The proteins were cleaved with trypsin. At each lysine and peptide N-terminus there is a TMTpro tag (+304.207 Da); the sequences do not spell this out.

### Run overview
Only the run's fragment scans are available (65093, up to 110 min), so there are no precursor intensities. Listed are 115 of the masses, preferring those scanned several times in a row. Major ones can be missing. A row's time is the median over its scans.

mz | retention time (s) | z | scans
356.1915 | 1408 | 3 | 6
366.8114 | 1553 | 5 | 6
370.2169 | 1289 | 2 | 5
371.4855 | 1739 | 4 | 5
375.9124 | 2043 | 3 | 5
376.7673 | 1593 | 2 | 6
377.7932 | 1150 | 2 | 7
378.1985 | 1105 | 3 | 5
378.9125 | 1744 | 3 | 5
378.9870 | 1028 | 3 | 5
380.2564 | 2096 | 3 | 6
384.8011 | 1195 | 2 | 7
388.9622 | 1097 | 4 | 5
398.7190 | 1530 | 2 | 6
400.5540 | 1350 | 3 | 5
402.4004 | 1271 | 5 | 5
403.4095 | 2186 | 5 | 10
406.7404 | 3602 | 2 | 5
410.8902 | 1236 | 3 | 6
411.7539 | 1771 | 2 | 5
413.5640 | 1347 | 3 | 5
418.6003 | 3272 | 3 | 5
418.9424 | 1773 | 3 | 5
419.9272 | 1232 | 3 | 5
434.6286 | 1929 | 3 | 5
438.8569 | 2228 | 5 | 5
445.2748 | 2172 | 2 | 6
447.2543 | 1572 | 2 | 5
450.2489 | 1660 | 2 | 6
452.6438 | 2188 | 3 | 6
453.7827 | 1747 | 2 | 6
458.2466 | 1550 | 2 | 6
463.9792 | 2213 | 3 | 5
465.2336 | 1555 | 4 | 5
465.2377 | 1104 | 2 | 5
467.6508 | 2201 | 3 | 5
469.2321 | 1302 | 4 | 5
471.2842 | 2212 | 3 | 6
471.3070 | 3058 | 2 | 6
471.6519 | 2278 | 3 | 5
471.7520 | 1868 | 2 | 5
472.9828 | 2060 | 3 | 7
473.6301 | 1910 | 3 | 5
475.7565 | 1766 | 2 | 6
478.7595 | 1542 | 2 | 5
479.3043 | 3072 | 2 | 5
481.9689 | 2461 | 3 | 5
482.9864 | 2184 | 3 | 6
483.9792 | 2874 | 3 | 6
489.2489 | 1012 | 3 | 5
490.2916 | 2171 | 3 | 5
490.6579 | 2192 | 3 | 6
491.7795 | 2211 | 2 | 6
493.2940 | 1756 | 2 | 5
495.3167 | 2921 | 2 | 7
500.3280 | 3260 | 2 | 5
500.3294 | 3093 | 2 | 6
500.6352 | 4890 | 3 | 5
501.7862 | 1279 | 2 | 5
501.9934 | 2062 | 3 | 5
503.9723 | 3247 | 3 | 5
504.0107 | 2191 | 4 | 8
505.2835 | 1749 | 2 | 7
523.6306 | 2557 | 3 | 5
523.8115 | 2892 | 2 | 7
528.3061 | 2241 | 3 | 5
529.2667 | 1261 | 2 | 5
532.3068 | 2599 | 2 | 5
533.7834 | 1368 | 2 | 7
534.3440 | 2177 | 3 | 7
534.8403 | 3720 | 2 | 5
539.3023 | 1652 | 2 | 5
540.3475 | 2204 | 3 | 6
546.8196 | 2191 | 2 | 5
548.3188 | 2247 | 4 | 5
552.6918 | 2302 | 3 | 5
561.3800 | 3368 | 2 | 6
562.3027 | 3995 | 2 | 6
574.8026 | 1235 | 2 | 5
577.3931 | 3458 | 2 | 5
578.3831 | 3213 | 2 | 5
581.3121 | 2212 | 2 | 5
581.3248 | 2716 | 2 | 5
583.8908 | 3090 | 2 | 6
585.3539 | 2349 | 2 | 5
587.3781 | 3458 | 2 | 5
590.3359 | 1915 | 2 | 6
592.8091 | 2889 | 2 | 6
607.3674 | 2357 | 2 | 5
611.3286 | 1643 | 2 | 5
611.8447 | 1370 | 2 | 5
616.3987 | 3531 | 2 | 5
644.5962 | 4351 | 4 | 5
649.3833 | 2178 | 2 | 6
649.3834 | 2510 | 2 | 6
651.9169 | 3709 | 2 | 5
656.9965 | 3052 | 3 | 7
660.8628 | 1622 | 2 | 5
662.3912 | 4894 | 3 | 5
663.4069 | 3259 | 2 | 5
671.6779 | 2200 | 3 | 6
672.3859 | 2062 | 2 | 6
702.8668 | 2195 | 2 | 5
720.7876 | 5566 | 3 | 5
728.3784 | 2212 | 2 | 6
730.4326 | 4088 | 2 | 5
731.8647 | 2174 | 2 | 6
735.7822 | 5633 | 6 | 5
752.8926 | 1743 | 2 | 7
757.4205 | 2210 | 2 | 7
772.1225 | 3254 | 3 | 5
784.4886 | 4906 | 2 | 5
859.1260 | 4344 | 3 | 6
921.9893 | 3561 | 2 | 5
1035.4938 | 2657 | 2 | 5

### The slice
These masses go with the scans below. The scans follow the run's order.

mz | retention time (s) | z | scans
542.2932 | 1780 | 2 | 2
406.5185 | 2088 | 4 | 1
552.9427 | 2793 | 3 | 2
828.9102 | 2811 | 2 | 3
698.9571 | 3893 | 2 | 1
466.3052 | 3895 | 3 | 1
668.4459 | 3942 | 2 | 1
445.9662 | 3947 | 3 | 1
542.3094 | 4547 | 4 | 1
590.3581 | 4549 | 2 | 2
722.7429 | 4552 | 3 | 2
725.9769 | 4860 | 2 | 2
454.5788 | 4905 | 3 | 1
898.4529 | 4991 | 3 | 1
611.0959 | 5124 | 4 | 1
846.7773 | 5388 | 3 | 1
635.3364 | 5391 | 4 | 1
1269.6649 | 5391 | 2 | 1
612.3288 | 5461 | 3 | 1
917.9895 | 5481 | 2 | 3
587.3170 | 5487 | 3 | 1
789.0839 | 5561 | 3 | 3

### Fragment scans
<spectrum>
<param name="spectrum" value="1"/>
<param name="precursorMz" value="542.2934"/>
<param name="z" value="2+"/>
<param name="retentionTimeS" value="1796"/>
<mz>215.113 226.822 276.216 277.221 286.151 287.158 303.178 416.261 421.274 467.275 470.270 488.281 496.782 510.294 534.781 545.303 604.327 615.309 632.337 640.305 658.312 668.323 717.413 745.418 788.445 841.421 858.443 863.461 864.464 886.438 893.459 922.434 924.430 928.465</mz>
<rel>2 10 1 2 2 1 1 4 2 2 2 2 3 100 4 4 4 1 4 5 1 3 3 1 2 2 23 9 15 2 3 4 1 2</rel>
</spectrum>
Peaks accounted for:
215.113	y2-NH3
286.151	y3-NH3
303.178	y3
416.261	y4
510.294	p-CH4SO²⁺
545.303	y5
604.327	b3-CH4SO
615.309	y6-NH3
632.337	y6
668.323	b3
717.413	b4-CH4SO
788.445	b5-CH4SO
Plausible peptides:
- M[Oxidation]SEIAGR, 90%

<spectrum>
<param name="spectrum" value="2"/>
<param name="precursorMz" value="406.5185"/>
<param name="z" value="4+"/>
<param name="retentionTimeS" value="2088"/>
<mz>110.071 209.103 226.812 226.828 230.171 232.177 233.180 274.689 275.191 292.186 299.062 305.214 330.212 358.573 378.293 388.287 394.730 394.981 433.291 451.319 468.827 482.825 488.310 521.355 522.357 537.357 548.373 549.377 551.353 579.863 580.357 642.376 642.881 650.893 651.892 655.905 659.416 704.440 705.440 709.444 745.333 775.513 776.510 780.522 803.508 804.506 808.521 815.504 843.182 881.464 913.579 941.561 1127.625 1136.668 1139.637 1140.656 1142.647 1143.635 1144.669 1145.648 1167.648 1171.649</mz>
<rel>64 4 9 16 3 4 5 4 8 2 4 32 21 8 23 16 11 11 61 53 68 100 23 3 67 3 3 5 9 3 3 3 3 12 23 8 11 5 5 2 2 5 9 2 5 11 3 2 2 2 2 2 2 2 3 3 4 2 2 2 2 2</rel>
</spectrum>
Peaks accounted for:
110.071	imm. H
209.103	internal HA
305.214	cleaved tag
330.212	y3²⁺
433.291	b3²⁺
451.319	y1
482.825	b4²⁺
522.357	y2
551.353	b5²⁺
659.416	y3
815.504	y5
Plausible peptides:
- AKGVHAK, 98%

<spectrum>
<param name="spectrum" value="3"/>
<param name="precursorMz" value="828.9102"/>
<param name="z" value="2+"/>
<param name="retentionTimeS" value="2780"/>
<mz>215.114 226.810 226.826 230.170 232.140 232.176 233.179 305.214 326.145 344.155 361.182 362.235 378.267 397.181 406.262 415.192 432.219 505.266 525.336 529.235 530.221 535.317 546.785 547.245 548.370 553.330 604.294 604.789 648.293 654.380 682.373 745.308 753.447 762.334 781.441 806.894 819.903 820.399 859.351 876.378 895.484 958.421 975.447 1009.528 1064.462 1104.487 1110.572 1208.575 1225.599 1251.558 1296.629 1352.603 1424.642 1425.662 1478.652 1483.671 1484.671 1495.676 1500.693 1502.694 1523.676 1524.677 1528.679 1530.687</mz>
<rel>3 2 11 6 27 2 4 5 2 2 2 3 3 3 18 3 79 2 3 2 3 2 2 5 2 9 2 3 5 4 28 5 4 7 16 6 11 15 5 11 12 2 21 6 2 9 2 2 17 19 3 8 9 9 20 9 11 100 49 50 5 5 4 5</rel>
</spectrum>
Peaks accounted for:
215.114	y2-NH3
232.140	y2
305.214	cleaved tag
344.155	y3-NH3
361.182	y3
378.267	a1
406.262	b1
415.192	y4-NH3
432.219	y4
525.336	a2
529.235	y5-H2O
530.221	y5-NH3
535.317	b2-H2O
547.245	y5
553.330	b2
648.293	y6
654.380	a3
682.373	b3
745.308	y7-NH3
753.447	a4
762.334	y7
781.441	b4
819.903	p-H2O²⁺
820.399	p-NH3²⁺
859.351	y8-NH3
876.378	y8
895.484	b5
958.421	y9-NH3
975.447	y9
1009.528	b6
1104.487	y10
1110.572	b7
1208.575	b8-NH3
1225.599	b8
1251.558	y11
1296.629	b9
Plausible peptides:
- TFEVNNTDAEGR, 99%

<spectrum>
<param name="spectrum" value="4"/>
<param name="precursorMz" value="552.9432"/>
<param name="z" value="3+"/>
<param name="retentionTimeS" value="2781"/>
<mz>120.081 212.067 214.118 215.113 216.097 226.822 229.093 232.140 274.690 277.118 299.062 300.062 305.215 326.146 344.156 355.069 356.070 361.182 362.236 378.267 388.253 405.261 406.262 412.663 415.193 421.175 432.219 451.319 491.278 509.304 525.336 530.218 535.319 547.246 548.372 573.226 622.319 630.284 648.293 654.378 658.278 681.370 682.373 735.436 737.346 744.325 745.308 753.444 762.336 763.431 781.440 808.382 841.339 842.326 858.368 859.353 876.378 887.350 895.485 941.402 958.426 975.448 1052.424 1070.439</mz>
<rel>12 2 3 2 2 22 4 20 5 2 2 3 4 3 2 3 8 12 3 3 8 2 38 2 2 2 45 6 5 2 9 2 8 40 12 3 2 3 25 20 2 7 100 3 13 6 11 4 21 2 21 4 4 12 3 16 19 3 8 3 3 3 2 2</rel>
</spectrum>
The same neutral mass as scan 3, at another charge and at about the same time. The peaks in common include scan 3's y2, y3, y4, y5, y6, y7, y8 and y9.
Peaks accounted for:
120.081	imm. F
214.118	internal VN
215.113	y2-NH3
216.097	internal NT
229.093	internal NN
232.140	y2
277.118	internal FE
305.215	cleaved tag
344.156	y3-NH3
361.182	y3
378.267	a1
406.262	b1
415.193	y4-NH3
432.219	y4
525.336	a2
530.218	y5-NH3
535.319	b2-H2O
547.246	y5
630.284	y6-H2O
648.293	y6
654.378	a3
682.373	b3
744.325	y7-H2O
745.308	y7-NH3
753.444	a4
762.336	y7
763.431	b4-H2O
781.440	b4
858.368	y8-H2O
859.353	y8-NH3
876.378	y8
895.485	b5
958.426	y9-NH3
975.448	y9
Plausible peptides:
- TFEVNNTDAEGR, 99%

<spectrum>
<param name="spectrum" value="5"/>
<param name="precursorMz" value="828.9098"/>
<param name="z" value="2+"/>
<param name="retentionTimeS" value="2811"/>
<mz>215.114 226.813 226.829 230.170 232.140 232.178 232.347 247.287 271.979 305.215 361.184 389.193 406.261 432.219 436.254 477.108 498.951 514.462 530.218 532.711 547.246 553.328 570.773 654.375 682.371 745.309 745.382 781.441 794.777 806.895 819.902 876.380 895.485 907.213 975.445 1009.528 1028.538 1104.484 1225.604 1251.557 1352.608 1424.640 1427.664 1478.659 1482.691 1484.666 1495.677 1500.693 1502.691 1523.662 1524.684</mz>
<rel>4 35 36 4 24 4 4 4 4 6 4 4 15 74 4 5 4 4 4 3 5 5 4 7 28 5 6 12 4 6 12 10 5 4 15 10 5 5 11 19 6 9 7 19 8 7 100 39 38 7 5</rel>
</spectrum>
Same precursor as scan 3. Recurring here: scan 3's y2, y3, y4, y5, y8, y9, y10 and y11.
Peaks accounted for:
215.114	y2-NH3
232.140	y2
305.215	cleaved tag
361.184	y3
406.261	b1
432.219	y4
530.218	y5-NH3
547.246	y5
553.328	b2
654.375	a3
682.371	b3
745.309	y7-NH3
781.441	b4
819.902	p-H2O²⁺
876.380	y8
895.485	b5
975.445	y9
1009.528	b6
1104.484	y10
1225.604	b8
1251.557	y11
1482.691	b11
Plausible peptides:
- TFEVNNTDAEGR, 99%

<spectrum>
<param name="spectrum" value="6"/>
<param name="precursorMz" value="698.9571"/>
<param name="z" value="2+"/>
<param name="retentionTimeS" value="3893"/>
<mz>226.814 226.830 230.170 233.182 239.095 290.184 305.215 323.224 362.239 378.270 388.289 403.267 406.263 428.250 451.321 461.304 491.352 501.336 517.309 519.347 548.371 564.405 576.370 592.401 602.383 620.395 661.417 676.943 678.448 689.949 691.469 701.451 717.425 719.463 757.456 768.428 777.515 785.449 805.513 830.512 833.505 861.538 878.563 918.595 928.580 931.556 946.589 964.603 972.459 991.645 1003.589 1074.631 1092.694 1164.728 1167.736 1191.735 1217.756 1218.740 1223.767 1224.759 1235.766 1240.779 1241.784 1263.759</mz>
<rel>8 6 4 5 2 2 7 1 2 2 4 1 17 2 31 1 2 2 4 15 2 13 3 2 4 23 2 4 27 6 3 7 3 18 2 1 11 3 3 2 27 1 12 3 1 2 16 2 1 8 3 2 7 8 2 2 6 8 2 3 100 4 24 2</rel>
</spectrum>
Peaks accounted for:
305.215	cleaved tag
378.270	a1
406.263	b1
428.250	internal LTVN
451.321	y1
491.352	a2
501.336	b2-H2O
519.347	b2
564.405	y2
592.401	a3
602.383	b3-H2O
620.395	b3
661.417	y3-NH3
678.448	y3
689.949	p-H2O²⁺
691.469	a4
701.451	b4-H2O
719.463	b4
777.515	y4
805.513	a5
833.505	b5
861.538	y5-NH3
878.563	y5
918.595	a6
928.580	b6-H2O
946.589	b6
991.645	y6
Plausible peptides:
- TLTVNIK, 98%

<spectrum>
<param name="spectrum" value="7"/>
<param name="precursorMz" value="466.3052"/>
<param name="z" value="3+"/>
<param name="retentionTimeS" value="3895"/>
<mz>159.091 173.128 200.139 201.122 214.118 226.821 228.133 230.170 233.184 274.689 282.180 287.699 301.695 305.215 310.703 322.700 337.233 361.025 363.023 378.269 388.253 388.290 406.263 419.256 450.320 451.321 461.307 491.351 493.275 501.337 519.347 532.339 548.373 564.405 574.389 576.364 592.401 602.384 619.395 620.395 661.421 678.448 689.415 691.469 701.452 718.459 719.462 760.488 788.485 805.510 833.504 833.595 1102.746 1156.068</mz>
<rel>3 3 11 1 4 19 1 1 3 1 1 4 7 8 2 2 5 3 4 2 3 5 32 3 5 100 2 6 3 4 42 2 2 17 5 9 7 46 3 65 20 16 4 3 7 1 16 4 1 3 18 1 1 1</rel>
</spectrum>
Same neutral mass as scan 6, in a different charge state and at about the same time. Shared peaks include that scan's b1, b2, b3, b4, b5, y1, y2 and y3.
Peaks accounted for:
173.128	internal TV-CO
200.139	internal NI-CO
201.122	internal TV
214.118	internal VN
228.133	internal NI
305.215	cleaved tag
378.269	a1
406.263	b1
451.321	y1
491.351	a2
501.337	b2-H2O
519.347	b2
564.405	y2
592.401	a3
602.384	b3-H2O
620.395	b3
661.421	y3-NH3
678.448	y3
691.469	a4
701.452	b4-H2O
719.462	b4
760.488	y4-NH3
805.510	a5
833.504	b5
Plausible peptides:
- TLTVNIK, 99%

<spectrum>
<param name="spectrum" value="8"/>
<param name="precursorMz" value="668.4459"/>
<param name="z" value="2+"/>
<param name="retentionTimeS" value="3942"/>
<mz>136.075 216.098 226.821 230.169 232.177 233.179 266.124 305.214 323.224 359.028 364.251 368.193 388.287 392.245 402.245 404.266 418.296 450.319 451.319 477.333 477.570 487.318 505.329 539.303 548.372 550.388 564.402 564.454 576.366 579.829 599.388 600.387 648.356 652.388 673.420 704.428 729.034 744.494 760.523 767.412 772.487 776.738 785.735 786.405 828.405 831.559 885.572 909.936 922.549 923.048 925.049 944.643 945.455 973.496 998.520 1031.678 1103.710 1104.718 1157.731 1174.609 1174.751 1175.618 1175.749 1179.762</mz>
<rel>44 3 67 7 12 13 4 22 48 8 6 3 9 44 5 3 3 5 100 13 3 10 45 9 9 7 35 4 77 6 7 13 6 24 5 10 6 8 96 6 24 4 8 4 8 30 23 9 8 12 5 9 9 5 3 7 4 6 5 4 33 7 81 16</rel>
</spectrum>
Peaks accounted for:
305.214	cleaved tag
364.251	a1
392.245	b1
451.319	y1
477.333	a2
487.318	b2-H2O
505.329	b2
548.372	a3
564.402	y2
576.366	b3
673.420	b4
744.494	a5
760.523	y4
772.487	b5
831.559	y5
885.572	b6
944.643	y6
Plausible peptides:
- SIAPVLK, 95%

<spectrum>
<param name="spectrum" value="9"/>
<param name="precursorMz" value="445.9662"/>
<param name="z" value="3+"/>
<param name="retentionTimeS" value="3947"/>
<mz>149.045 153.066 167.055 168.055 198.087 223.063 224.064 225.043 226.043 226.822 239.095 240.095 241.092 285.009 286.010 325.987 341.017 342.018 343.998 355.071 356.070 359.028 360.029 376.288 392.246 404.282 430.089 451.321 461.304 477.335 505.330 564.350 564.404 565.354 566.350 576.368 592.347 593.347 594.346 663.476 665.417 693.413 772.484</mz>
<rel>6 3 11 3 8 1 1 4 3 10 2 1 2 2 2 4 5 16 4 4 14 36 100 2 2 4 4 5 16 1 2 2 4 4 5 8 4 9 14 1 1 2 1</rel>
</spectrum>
The same neutral mass as scan 8, in a different charge state and at about the same time. The peaks in common include scan 8's b1, b2, b3, b5, y1 and y2.
Peaks accounted for:
392.246	b1
451.321	y1
477.335	a2
505.330	b2
564.404	y2
576.368	b3
663.476	y3
772.484	b5
Plausible peptides:
- SIAPVLK, 85%

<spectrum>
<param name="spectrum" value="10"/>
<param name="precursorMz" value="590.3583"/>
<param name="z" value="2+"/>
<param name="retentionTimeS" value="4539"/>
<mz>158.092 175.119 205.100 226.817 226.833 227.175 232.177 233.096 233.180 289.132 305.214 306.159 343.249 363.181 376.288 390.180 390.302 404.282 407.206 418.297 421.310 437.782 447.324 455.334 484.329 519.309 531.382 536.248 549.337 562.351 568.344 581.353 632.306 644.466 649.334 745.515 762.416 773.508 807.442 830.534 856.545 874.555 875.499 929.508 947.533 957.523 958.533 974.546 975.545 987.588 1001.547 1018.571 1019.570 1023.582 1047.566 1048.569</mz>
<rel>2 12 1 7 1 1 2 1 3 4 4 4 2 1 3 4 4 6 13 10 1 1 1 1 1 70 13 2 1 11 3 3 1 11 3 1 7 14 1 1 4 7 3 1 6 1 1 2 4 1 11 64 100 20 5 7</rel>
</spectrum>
Peaks accounted for:
158.092	y1-NH3
175.119	y1
289.132	y2-NH3
305.214	cleaved tag
306.159	y2
390.180	y3-NH3
390.302	a1
407.206	y3
418.297	b1
531.382	b2
536.248	y4
581.353	p-H2O²⁺
632.306	y5-NH3
644.466	b3
649.334	y5
745.515	a4
762.416	y6
773.508	b4
856.545	b5-H2O
874.555	b5
987.588	b6-H2O
Plausible peptides:
- LLLETMR, 99%

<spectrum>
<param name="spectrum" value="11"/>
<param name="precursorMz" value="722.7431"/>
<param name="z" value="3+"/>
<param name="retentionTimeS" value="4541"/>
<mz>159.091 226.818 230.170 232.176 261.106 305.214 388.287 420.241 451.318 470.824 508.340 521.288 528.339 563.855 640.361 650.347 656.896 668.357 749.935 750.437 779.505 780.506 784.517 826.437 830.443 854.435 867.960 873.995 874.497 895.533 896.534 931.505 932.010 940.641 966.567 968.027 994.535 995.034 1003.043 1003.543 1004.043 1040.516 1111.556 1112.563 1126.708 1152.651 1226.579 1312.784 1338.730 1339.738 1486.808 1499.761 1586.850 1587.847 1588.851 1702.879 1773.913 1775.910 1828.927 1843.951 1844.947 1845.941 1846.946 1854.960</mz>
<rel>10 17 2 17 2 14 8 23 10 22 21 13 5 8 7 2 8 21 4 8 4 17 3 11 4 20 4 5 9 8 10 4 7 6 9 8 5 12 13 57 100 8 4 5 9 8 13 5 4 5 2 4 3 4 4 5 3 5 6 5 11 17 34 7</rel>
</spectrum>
Peaks accounted for:
159.091	imm. W
305.214	cleaved tag
420.241	b1
451.318	y1
470.824	y3²⁺
508.340	y2
521.288	b2
528.339	y4²⁺
563.855	y5²⁺
640.361	a3
650.347	b3-H2O
656.896	y6²⁺
668.357	b3
749.935	y7²⁺
826.437	a4
854.435	b4
873.995	y9²⁺
874.497	y9²⁺ iso1
940.641	y3
1040.516	b5
1111.556	b6
1112.563	b6 iso1
1126.708	y5
1226.579	b7
1312.784	y6
Plausible peptides:
- DTFWWADKGK, 99%

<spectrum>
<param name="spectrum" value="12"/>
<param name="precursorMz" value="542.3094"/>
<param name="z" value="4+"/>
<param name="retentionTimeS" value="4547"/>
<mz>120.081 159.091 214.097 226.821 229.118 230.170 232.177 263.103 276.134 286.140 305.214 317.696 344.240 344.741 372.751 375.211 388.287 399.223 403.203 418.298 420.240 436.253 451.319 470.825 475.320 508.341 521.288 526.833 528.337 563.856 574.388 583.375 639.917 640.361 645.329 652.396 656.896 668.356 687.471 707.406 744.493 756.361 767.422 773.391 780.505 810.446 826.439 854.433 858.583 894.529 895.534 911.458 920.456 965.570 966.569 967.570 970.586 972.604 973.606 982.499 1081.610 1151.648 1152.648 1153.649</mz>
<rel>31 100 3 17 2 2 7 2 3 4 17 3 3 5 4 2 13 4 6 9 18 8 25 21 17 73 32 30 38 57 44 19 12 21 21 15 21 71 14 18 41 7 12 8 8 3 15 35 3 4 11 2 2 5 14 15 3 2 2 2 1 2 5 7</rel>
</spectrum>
The same neutral mass as scan 11, at another charge and at about the same time. The peaks in common include that scan's b3, b4, y1, y2, y3²⁺, y4²⁺, y5²⁺ and y6²⁺.
Peaks accounted for:
120.081	imm. F
159.091	imm. W
305.214	cleaved tag
420.240	b1
451.319	y1
470.825	y3²⁺
508.341	y2
521.288	b2
528.337	y4²⁺
563.856	y5²⁺
640.361	a3
656.896	y6²⁺
668.356	b3
826.439	a4
854.433	b4
Plausible peptides:
- DTFWWADKGK, 99%
Probable second peptide in the scan: MLSAFQLENNR/3 at m/z 542.96, with y3 403.203, y5 645.329, b4 707.406, y6 773.391, y7 920.456

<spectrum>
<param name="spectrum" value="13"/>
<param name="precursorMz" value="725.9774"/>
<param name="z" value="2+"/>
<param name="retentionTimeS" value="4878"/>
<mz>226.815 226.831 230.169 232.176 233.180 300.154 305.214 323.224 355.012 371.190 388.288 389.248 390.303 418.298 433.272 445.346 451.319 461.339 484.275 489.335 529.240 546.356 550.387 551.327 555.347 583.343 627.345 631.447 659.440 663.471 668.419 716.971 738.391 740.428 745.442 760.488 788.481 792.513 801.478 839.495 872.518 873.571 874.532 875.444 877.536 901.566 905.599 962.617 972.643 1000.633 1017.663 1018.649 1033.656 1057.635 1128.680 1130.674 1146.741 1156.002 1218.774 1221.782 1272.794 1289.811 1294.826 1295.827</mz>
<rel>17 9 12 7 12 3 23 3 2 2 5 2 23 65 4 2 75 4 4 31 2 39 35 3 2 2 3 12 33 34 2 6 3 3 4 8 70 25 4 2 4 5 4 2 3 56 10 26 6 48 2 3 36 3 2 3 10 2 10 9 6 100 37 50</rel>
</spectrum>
Peaks accounted for:
300.154	internal GLE
305.214	cleaved tag
371.190	internal AGLE
390.303	a1
418.298	b1
451.319	y1
461.339	a2
489.335	b2
546.356	b3
550.387	y2
631.447	a4
659.440	b4
663.471	y3
716.971	p-H2O²⁺
760.488	a5
788.481	b5
792.513	y4
873.571	a6
901.566	b6
905.599	y5
962.617	y6
972.643	a7
1000.633	b7
1033.656	y7
Plausible peptides:
- LAGLELVK, 99%

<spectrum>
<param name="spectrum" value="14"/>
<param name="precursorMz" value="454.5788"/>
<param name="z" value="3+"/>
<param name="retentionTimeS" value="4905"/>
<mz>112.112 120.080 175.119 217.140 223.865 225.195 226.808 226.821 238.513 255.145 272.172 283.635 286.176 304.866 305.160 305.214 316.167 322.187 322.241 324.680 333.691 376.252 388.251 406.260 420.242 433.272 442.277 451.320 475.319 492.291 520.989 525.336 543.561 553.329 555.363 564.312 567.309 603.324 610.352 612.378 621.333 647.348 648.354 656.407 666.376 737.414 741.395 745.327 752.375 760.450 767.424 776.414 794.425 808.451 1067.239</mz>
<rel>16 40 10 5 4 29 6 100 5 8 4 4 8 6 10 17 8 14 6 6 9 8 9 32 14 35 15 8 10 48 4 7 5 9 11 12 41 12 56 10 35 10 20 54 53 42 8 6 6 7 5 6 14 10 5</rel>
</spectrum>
Peaks accounted for:
120.080	imm. F
175.119	y1
305.160	y2-NH3
305.214	cleaved tag
322.187	y2
406.260	b1
492.291	y4
525.336	a2
553.329	b2
603.324	y5-H2O
610.352	b3
621.333	y5
741.395	b4
752.375	y6
Plausible peptides:
- TFGMEGLFR, 99%

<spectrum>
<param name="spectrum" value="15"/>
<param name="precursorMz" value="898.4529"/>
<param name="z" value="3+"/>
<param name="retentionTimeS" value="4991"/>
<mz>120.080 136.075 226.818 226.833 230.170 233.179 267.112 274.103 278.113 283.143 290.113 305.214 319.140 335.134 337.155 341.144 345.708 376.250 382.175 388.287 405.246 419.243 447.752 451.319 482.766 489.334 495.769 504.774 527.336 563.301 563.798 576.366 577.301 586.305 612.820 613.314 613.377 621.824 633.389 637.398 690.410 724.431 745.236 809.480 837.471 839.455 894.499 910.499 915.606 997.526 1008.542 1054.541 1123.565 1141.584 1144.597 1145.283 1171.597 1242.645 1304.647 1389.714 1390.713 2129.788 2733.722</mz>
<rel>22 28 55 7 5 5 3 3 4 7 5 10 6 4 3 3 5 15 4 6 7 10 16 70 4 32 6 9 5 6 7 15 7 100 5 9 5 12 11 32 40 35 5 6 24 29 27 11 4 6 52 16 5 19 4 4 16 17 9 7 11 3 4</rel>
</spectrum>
Peaks accounted for:
120.080	imm. F
136.075	imm. Y
274.103	internal SAD
278.113	internal NY
305.214	cleaved tag
319.140	internal FGN
335.134	internal GNY
376.250	b1
382.175	internal YAF
451.319	y1
489.334	b2
576.366	b3
633.389	b4
637.398	y2
690.410	b5
724.431	y3
809.480	a6
837.471	b6
839.455	y4
894.499	b7
910.499	y5
997.526	y6
1008.542	b8
1054.541	y7
1123.565	y8-H2O
1141.584	y8
1171.597	b9
1242.645	b10
1304.647	y9
1389.714	b11
1390.713	b11 iso1
Plausible peptides:
- AISGGFGNYAFYSGSADSWK, 99%

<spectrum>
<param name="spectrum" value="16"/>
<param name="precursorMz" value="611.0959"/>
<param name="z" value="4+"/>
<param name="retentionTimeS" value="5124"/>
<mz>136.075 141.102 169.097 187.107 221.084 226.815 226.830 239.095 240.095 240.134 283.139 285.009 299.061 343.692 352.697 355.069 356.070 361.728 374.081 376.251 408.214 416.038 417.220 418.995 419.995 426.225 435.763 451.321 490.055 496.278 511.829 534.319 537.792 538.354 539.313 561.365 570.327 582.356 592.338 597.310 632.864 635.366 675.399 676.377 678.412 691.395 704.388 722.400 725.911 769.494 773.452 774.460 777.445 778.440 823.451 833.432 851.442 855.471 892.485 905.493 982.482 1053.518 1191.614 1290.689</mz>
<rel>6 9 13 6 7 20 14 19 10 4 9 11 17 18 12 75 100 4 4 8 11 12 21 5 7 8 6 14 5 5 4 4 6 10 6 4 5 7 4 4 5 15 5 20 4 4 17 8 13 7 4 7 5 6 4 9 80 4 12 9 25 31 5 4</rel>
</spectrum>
Peaks accounted for:
361.728	y3²⁺
451.321	y1
539.313	b2
582.356	a3
592.338	b3-H2O
632.864	y8²⁺
676.377	y9²⁺
725.911	y10²⁺
778.440	b5
892.485	b6
Plausible peptides:
- FSAPANVVSSILNDDRK, 90%

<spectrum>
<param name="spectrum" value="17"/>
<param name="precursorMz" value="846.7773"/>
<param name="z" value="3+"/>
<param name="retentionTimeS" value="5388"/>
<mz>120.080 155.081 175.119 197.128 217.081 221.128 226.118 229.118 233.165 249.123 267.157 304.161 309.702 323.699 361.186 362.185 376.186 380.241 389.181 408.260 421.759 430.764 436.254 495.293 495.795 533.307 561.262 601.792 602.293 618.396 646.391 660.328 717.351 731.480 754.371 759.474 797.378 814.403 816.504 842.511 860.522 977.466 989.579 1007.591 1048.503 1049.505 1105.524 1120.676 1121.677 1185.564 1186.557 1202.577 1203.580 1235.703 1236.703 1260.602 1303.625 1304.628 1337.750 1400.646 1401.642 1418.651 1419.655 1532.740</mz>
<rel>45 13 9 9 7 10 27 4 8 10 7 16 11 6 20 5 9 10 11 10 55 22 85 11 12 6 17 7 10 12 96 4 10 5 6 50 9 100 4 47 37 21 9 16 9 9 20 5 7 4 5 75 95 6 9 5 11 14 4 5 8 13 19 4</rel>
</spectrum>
Peaks accounted for:
120.080	imm. F
155.081	internal PG
175.119	y1
217.081	internal DT
221.128	internal TF-CO
226.118	internal PGA
229.118	internal ID
249.123	internal TF
304.161	y2
376.186	internal FID
389.181	internal PGAY
408.260	a1
436.254	b1
533.307	b2
561.262	y5
601.792	y12²⁺
602.293	y12²⁺ iso1
618.396	a3
646.391	b3
660.328	y6
717.351	y7
731.480	a4
759.474	b4
797.378	y8-NH3
814.403	y8
842.511	b5-H2O
860.522	b5
977.466	y9
989.579	b6-H2O
1007.591	b6
1048.503	y10
1049.505	y10 iso1
1105.524	y11
1120.676	b7
1121.677	b7 iso1
1202.577	y12
1203.580	y12 iso1
1235.703	b8
1236.703	b8 iso1
1303.625	y13
1304.628	y13 iso1
1400.646	y14-H2O
1401.642	y14-H2O iso1
1418.651	y14
1419.655	y14 iso1
Plausible peptides:
- MPIITFIDTPGAYPGVGAEER, 99%

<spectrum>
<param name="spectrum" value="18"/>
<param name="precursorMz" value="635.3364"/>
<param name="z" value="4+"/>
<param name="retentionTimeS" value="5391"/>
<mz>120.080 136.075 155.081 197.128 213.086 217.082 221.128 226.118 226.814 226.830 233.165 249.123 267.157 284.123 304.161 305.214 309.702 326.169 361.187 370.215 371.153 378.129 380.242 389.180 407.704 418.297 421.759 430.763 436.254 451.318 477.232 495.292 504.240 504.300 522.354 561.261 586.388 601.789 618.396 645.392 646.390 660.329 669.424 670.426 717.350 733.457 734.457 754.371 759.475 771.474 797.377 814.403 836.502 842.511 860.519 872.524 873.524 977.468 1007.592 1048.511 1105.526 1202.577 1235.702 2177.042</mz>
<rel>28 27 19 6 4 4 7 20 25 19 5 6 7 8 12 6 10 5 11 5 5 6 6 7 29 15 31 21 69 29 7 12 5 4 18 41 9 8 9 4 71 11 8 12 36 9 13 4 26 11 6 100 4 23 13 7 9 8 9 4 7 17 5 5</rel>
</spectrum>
Same neutral mass as scan 17, in a different charge state and at about the same time. The peaks in common include scan 17's y6, y7, y8, y9, y10, y11, y12 and y12²⁺.
Peaks accounted for:
120.080	imm. F
136.075	imm. Y
155.081	internal PG
217.082	internal DT
221.128	internal TF-CO
226.118	internal PGA
249.123	internal TF
304.161	y2
305.214	cleaved tag
371.153	internal DTPG
389.180	internal PGAY
407.704	y8²⁺
436.254	b1
477.232	internal TFID
504.240	y4
561.261	y5
601.789	y12²⁺
618.396	a3
646.390	b3
660.329	y6
717.350	y7
759.475	b4
797.377	y8-NH3
814.403	y8
842.511	b5-H2O
860.519	b5
977.468	y9
1007.592	b6
1048.511	y10
1105.526	y11
1202.577	y12
1235.702	b8
Plausible peptides:
- MPIITFIDTPGAYPGVGAEER, 99%

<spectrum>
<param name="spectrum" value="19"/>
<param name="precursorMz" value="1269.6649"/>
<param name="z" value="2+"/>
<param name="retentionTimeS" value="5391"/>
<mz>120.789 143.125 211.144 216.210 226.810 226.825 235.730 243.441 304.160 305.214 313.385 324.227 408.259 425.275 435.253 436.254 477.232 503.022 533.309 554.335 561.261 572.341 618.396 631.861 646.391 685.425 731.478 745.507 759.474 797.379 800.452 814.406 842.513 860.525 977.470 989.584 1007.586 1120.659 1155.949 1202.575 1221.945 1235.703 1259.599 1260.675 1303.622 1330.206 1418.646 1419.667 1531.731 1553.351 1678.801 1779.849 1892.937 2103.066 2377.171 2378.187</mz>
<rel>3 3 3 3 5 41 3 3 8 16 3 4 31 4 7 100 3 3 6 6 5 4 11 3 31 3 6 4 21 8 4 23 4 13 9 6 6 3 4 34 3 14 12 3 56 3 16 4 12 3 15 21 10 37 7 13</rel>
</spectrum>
The same neutral mass as scan 18, in a different charge state and at about the same time. Recurring here: that scan's b5, b6, b8, y2, y5, y8, y9 and y12.
Peaks accounted for:
211.144	internal PI
304.160	y2
305.214	cleaved tag
324.227	internal PII
408.259	a1
425.275	internal PIIT
436.254	b1
477.232	internal TFID
533.309	b2
561.261	y5
572.341	internal PIITF
618.396	a3
646.391	b3
685.425	internal PIITFI
731.478	a4
759.474	b4
797.379	y8-NH3
814.406	y8
842.513	b5-H2O
860.525	b5
977.470	y9
989.584	b6-H2O
1007.586	b6
1120.659	b7
1202.575	y12
1235.703	b8
1303.622	y13
1418.646	y14
1531.731	y15
1678.801	y16
1779.849	y17
1892.937	y18
2103.066	y20
Plausible peptides:
- MPIITFIDTPGAYPGVGAEER, 99%

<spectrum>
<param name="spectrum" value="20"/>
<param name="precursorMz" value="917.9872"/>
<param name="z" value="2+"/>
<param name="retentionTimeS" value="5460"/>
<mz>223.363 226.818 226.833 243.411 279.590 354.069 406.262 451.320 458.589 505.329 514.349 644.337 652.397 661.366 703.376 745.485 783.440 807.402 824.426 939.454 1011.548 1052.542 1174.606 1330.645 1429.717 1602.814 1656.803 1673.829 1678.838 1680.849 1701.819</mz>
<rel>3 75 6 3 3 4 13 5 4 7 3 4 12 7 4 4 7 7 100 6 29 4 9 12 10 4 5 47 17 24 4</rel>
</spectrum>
Peaks accounted for:
406.262	b1
505.329	b2
644.337	y5-NH3
652.397	b3
661.366	y5
783.440	b4
807.402	y6-NH3
824.426	y6
939.454	y7
1011.548	b6
1052.542	y8
1174.606	b7
1330.645	y10
1429.717	y11
Plausible peptides:
- TVFMLDYPLFER, 99%

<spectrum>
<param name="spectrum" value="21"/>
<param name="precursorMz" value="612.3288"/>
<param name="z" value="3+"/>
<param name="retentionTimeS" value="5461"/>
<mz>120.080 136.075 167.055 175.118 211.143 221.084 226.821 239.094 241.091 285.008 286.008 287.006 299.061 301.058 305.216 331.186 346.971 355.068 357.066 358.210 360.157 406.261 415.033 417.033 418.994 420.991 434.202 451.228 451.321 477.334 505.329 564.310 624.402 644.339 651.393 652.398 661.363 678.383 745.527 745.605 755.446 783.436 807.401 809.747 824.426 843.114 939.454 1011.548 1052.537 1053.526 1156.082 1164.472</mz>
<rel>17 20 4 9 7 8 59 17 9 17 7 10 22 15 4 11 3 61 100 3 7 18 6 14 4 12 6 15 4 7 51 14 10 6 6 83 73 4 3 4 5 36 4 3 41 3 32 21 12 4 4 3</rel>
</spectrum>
The same neutral mass as scan 20, at another charge and at about the same time. The peaks in common include scan 20's b2, b3, b4, b6, y5, y6, y7 and y8.
Peaks accounted for:
120.080	imm. F
136.075	imm. Y
175.118	y1
211.143	internal PL
305.216	cleaved tag
331.186	y5²⁺
358.210	internal PLF
360.157	internal MLD
406.261	b1
434.202	y3-NH3
451.228	y3
477.334	a2
505.329	b2
564.310	y4
624.402	a3
644.339	y5-NH3
652.398	b3
661.363	y5
755.446	a4
783.436	b4
807.401	y6-NH3
824.426	y6
939.454	y7
1011.548	b6
1052.537	y8
Plausible peptides:
- TVFMLDYPLFER, 99%

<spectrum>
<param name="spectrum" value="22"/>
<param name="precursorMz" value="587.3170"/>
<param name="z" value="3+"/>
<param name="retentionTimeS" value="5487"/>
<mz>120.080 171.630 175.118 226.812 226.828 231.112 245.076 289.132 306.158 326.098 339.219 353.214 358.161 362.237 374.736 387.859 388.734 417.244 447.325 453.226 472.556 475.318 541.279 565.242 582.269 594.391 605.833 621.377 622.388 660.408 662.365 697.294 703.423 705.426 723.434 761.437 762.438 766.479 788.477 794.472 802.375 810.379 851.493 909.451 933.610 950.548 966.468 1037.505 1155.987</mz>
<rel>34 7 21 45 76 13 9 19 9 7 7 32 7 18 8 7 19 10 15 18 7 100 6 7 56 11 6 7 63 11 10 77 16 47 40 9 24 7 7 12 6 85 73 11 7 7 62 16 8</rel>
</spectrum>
Peaks accounted for:
120.080	imm. F
175.118	y1
245.076	internal DE
289.132	y2-NH3
306.158	y2
358.161	internal LDE
362.237	b1
447.325	a2
453.226	y3
475.318	b2
565.242	y4-NH3
582.269	y4
594.391	a3
622.388	b3
697.294	y5
705.426	b4-H2O
723.434	b4
766.479	a5
794.472	b5
810.379	y6
851.493	b6
909.451	y7
966.468	y8
1037.505	y9
Plausible peptides:
- GIFTAGVLDEFMR, 99%

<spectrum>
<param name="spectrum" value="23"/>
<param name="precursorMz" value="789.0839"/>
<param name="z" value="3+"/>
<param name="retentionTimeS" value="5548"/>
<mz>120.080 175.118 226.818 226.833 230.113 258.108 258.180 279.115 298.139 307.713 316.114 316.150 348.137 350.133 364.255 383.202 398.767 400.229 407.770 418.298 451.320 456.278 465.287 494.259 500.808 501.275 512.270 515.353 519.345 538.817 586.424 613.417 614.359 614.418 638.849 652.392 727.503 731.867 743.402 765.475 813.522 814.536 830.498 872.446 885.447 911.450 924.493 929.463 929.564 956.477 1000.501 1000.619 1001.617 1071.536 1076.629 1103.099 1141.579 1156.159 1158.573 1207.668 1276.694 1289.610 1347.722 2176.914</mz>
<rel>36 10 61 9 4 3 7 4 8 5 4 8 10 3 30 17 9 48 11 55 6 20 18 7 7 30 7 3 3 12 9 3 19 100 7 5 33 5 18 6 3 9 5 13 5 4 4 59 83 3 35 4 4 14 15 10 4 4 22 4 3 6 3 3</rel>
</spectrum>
Peaks accounted for:
120.080	imm. F
175.118	y1
230.113	internal SAA
258.108	internal AGE
279.115	internal FM
298.139	internal LSD-H2O
316.114	internal GEE
316.150	internal LSD
350.133	internal SDF
383.202	y4-NH3
400.229	y4
418.298	b1
501.275	y5
512.270	internal PVLSD
515.353	b2
586.424	a3
614.359	y6
614.418	b3
727.503	b4
743.402	y7
814.536	b5
872.446	y8
911.450	y9-H2O
929.463	y9
929.564	b6
1000.501	y10
1071.536	y11
1076.629	b7
1158.573	y12
1207.668	b8
1276.694	b9-H2O
1289.610	y13
1347.722	b10-H2O
Plausible peptides:
- LPVLSDFMSAAGEEITPGAR, 99%

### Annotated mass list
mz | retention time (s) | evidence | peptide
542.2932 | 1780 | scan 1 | M[Oxidation]SEIAGR
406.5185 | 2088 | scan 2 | AKGVHAK
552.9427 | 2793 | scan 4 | TFEVNNTDAEGR
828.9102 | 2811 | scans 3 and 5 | TFEVNNTDAEGR
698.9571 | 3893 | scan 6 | TLTVNIK
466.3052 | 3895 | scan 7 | TLTVNIK
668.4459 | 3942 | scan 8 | SIAPVLK
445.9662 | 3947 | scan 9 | SIAPVLK
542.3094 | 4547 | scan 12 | DTFWWADKGK
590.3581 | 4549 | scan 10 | LLLETMR
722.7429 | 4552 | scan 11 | DTFWWADKGK
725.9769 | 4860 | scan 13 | LAGLELVK
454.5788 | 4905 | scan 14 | TFGMEGLFR
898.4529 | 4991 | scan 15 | AISGGFGNYAFYSGSADSWK
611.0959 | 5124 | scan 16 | FSAPANVVSSILNDDRK
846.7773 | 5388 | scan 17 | MPIITFIDTPGAYPGVGAEER
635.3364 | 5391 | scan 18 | MPIITFIDTPGAYPGVGAEER
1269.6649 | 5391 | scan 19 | MPIITFIDTPGAYPGVGAEER
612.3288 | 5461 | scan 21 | TVFMLDYPLFER
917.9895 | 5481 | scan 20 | TVFMLDYPLFER
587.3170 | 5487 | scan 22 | GIFTAGVLDEFMR
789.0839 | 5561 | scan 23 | LPVLSDFMSAAGEEITPGAR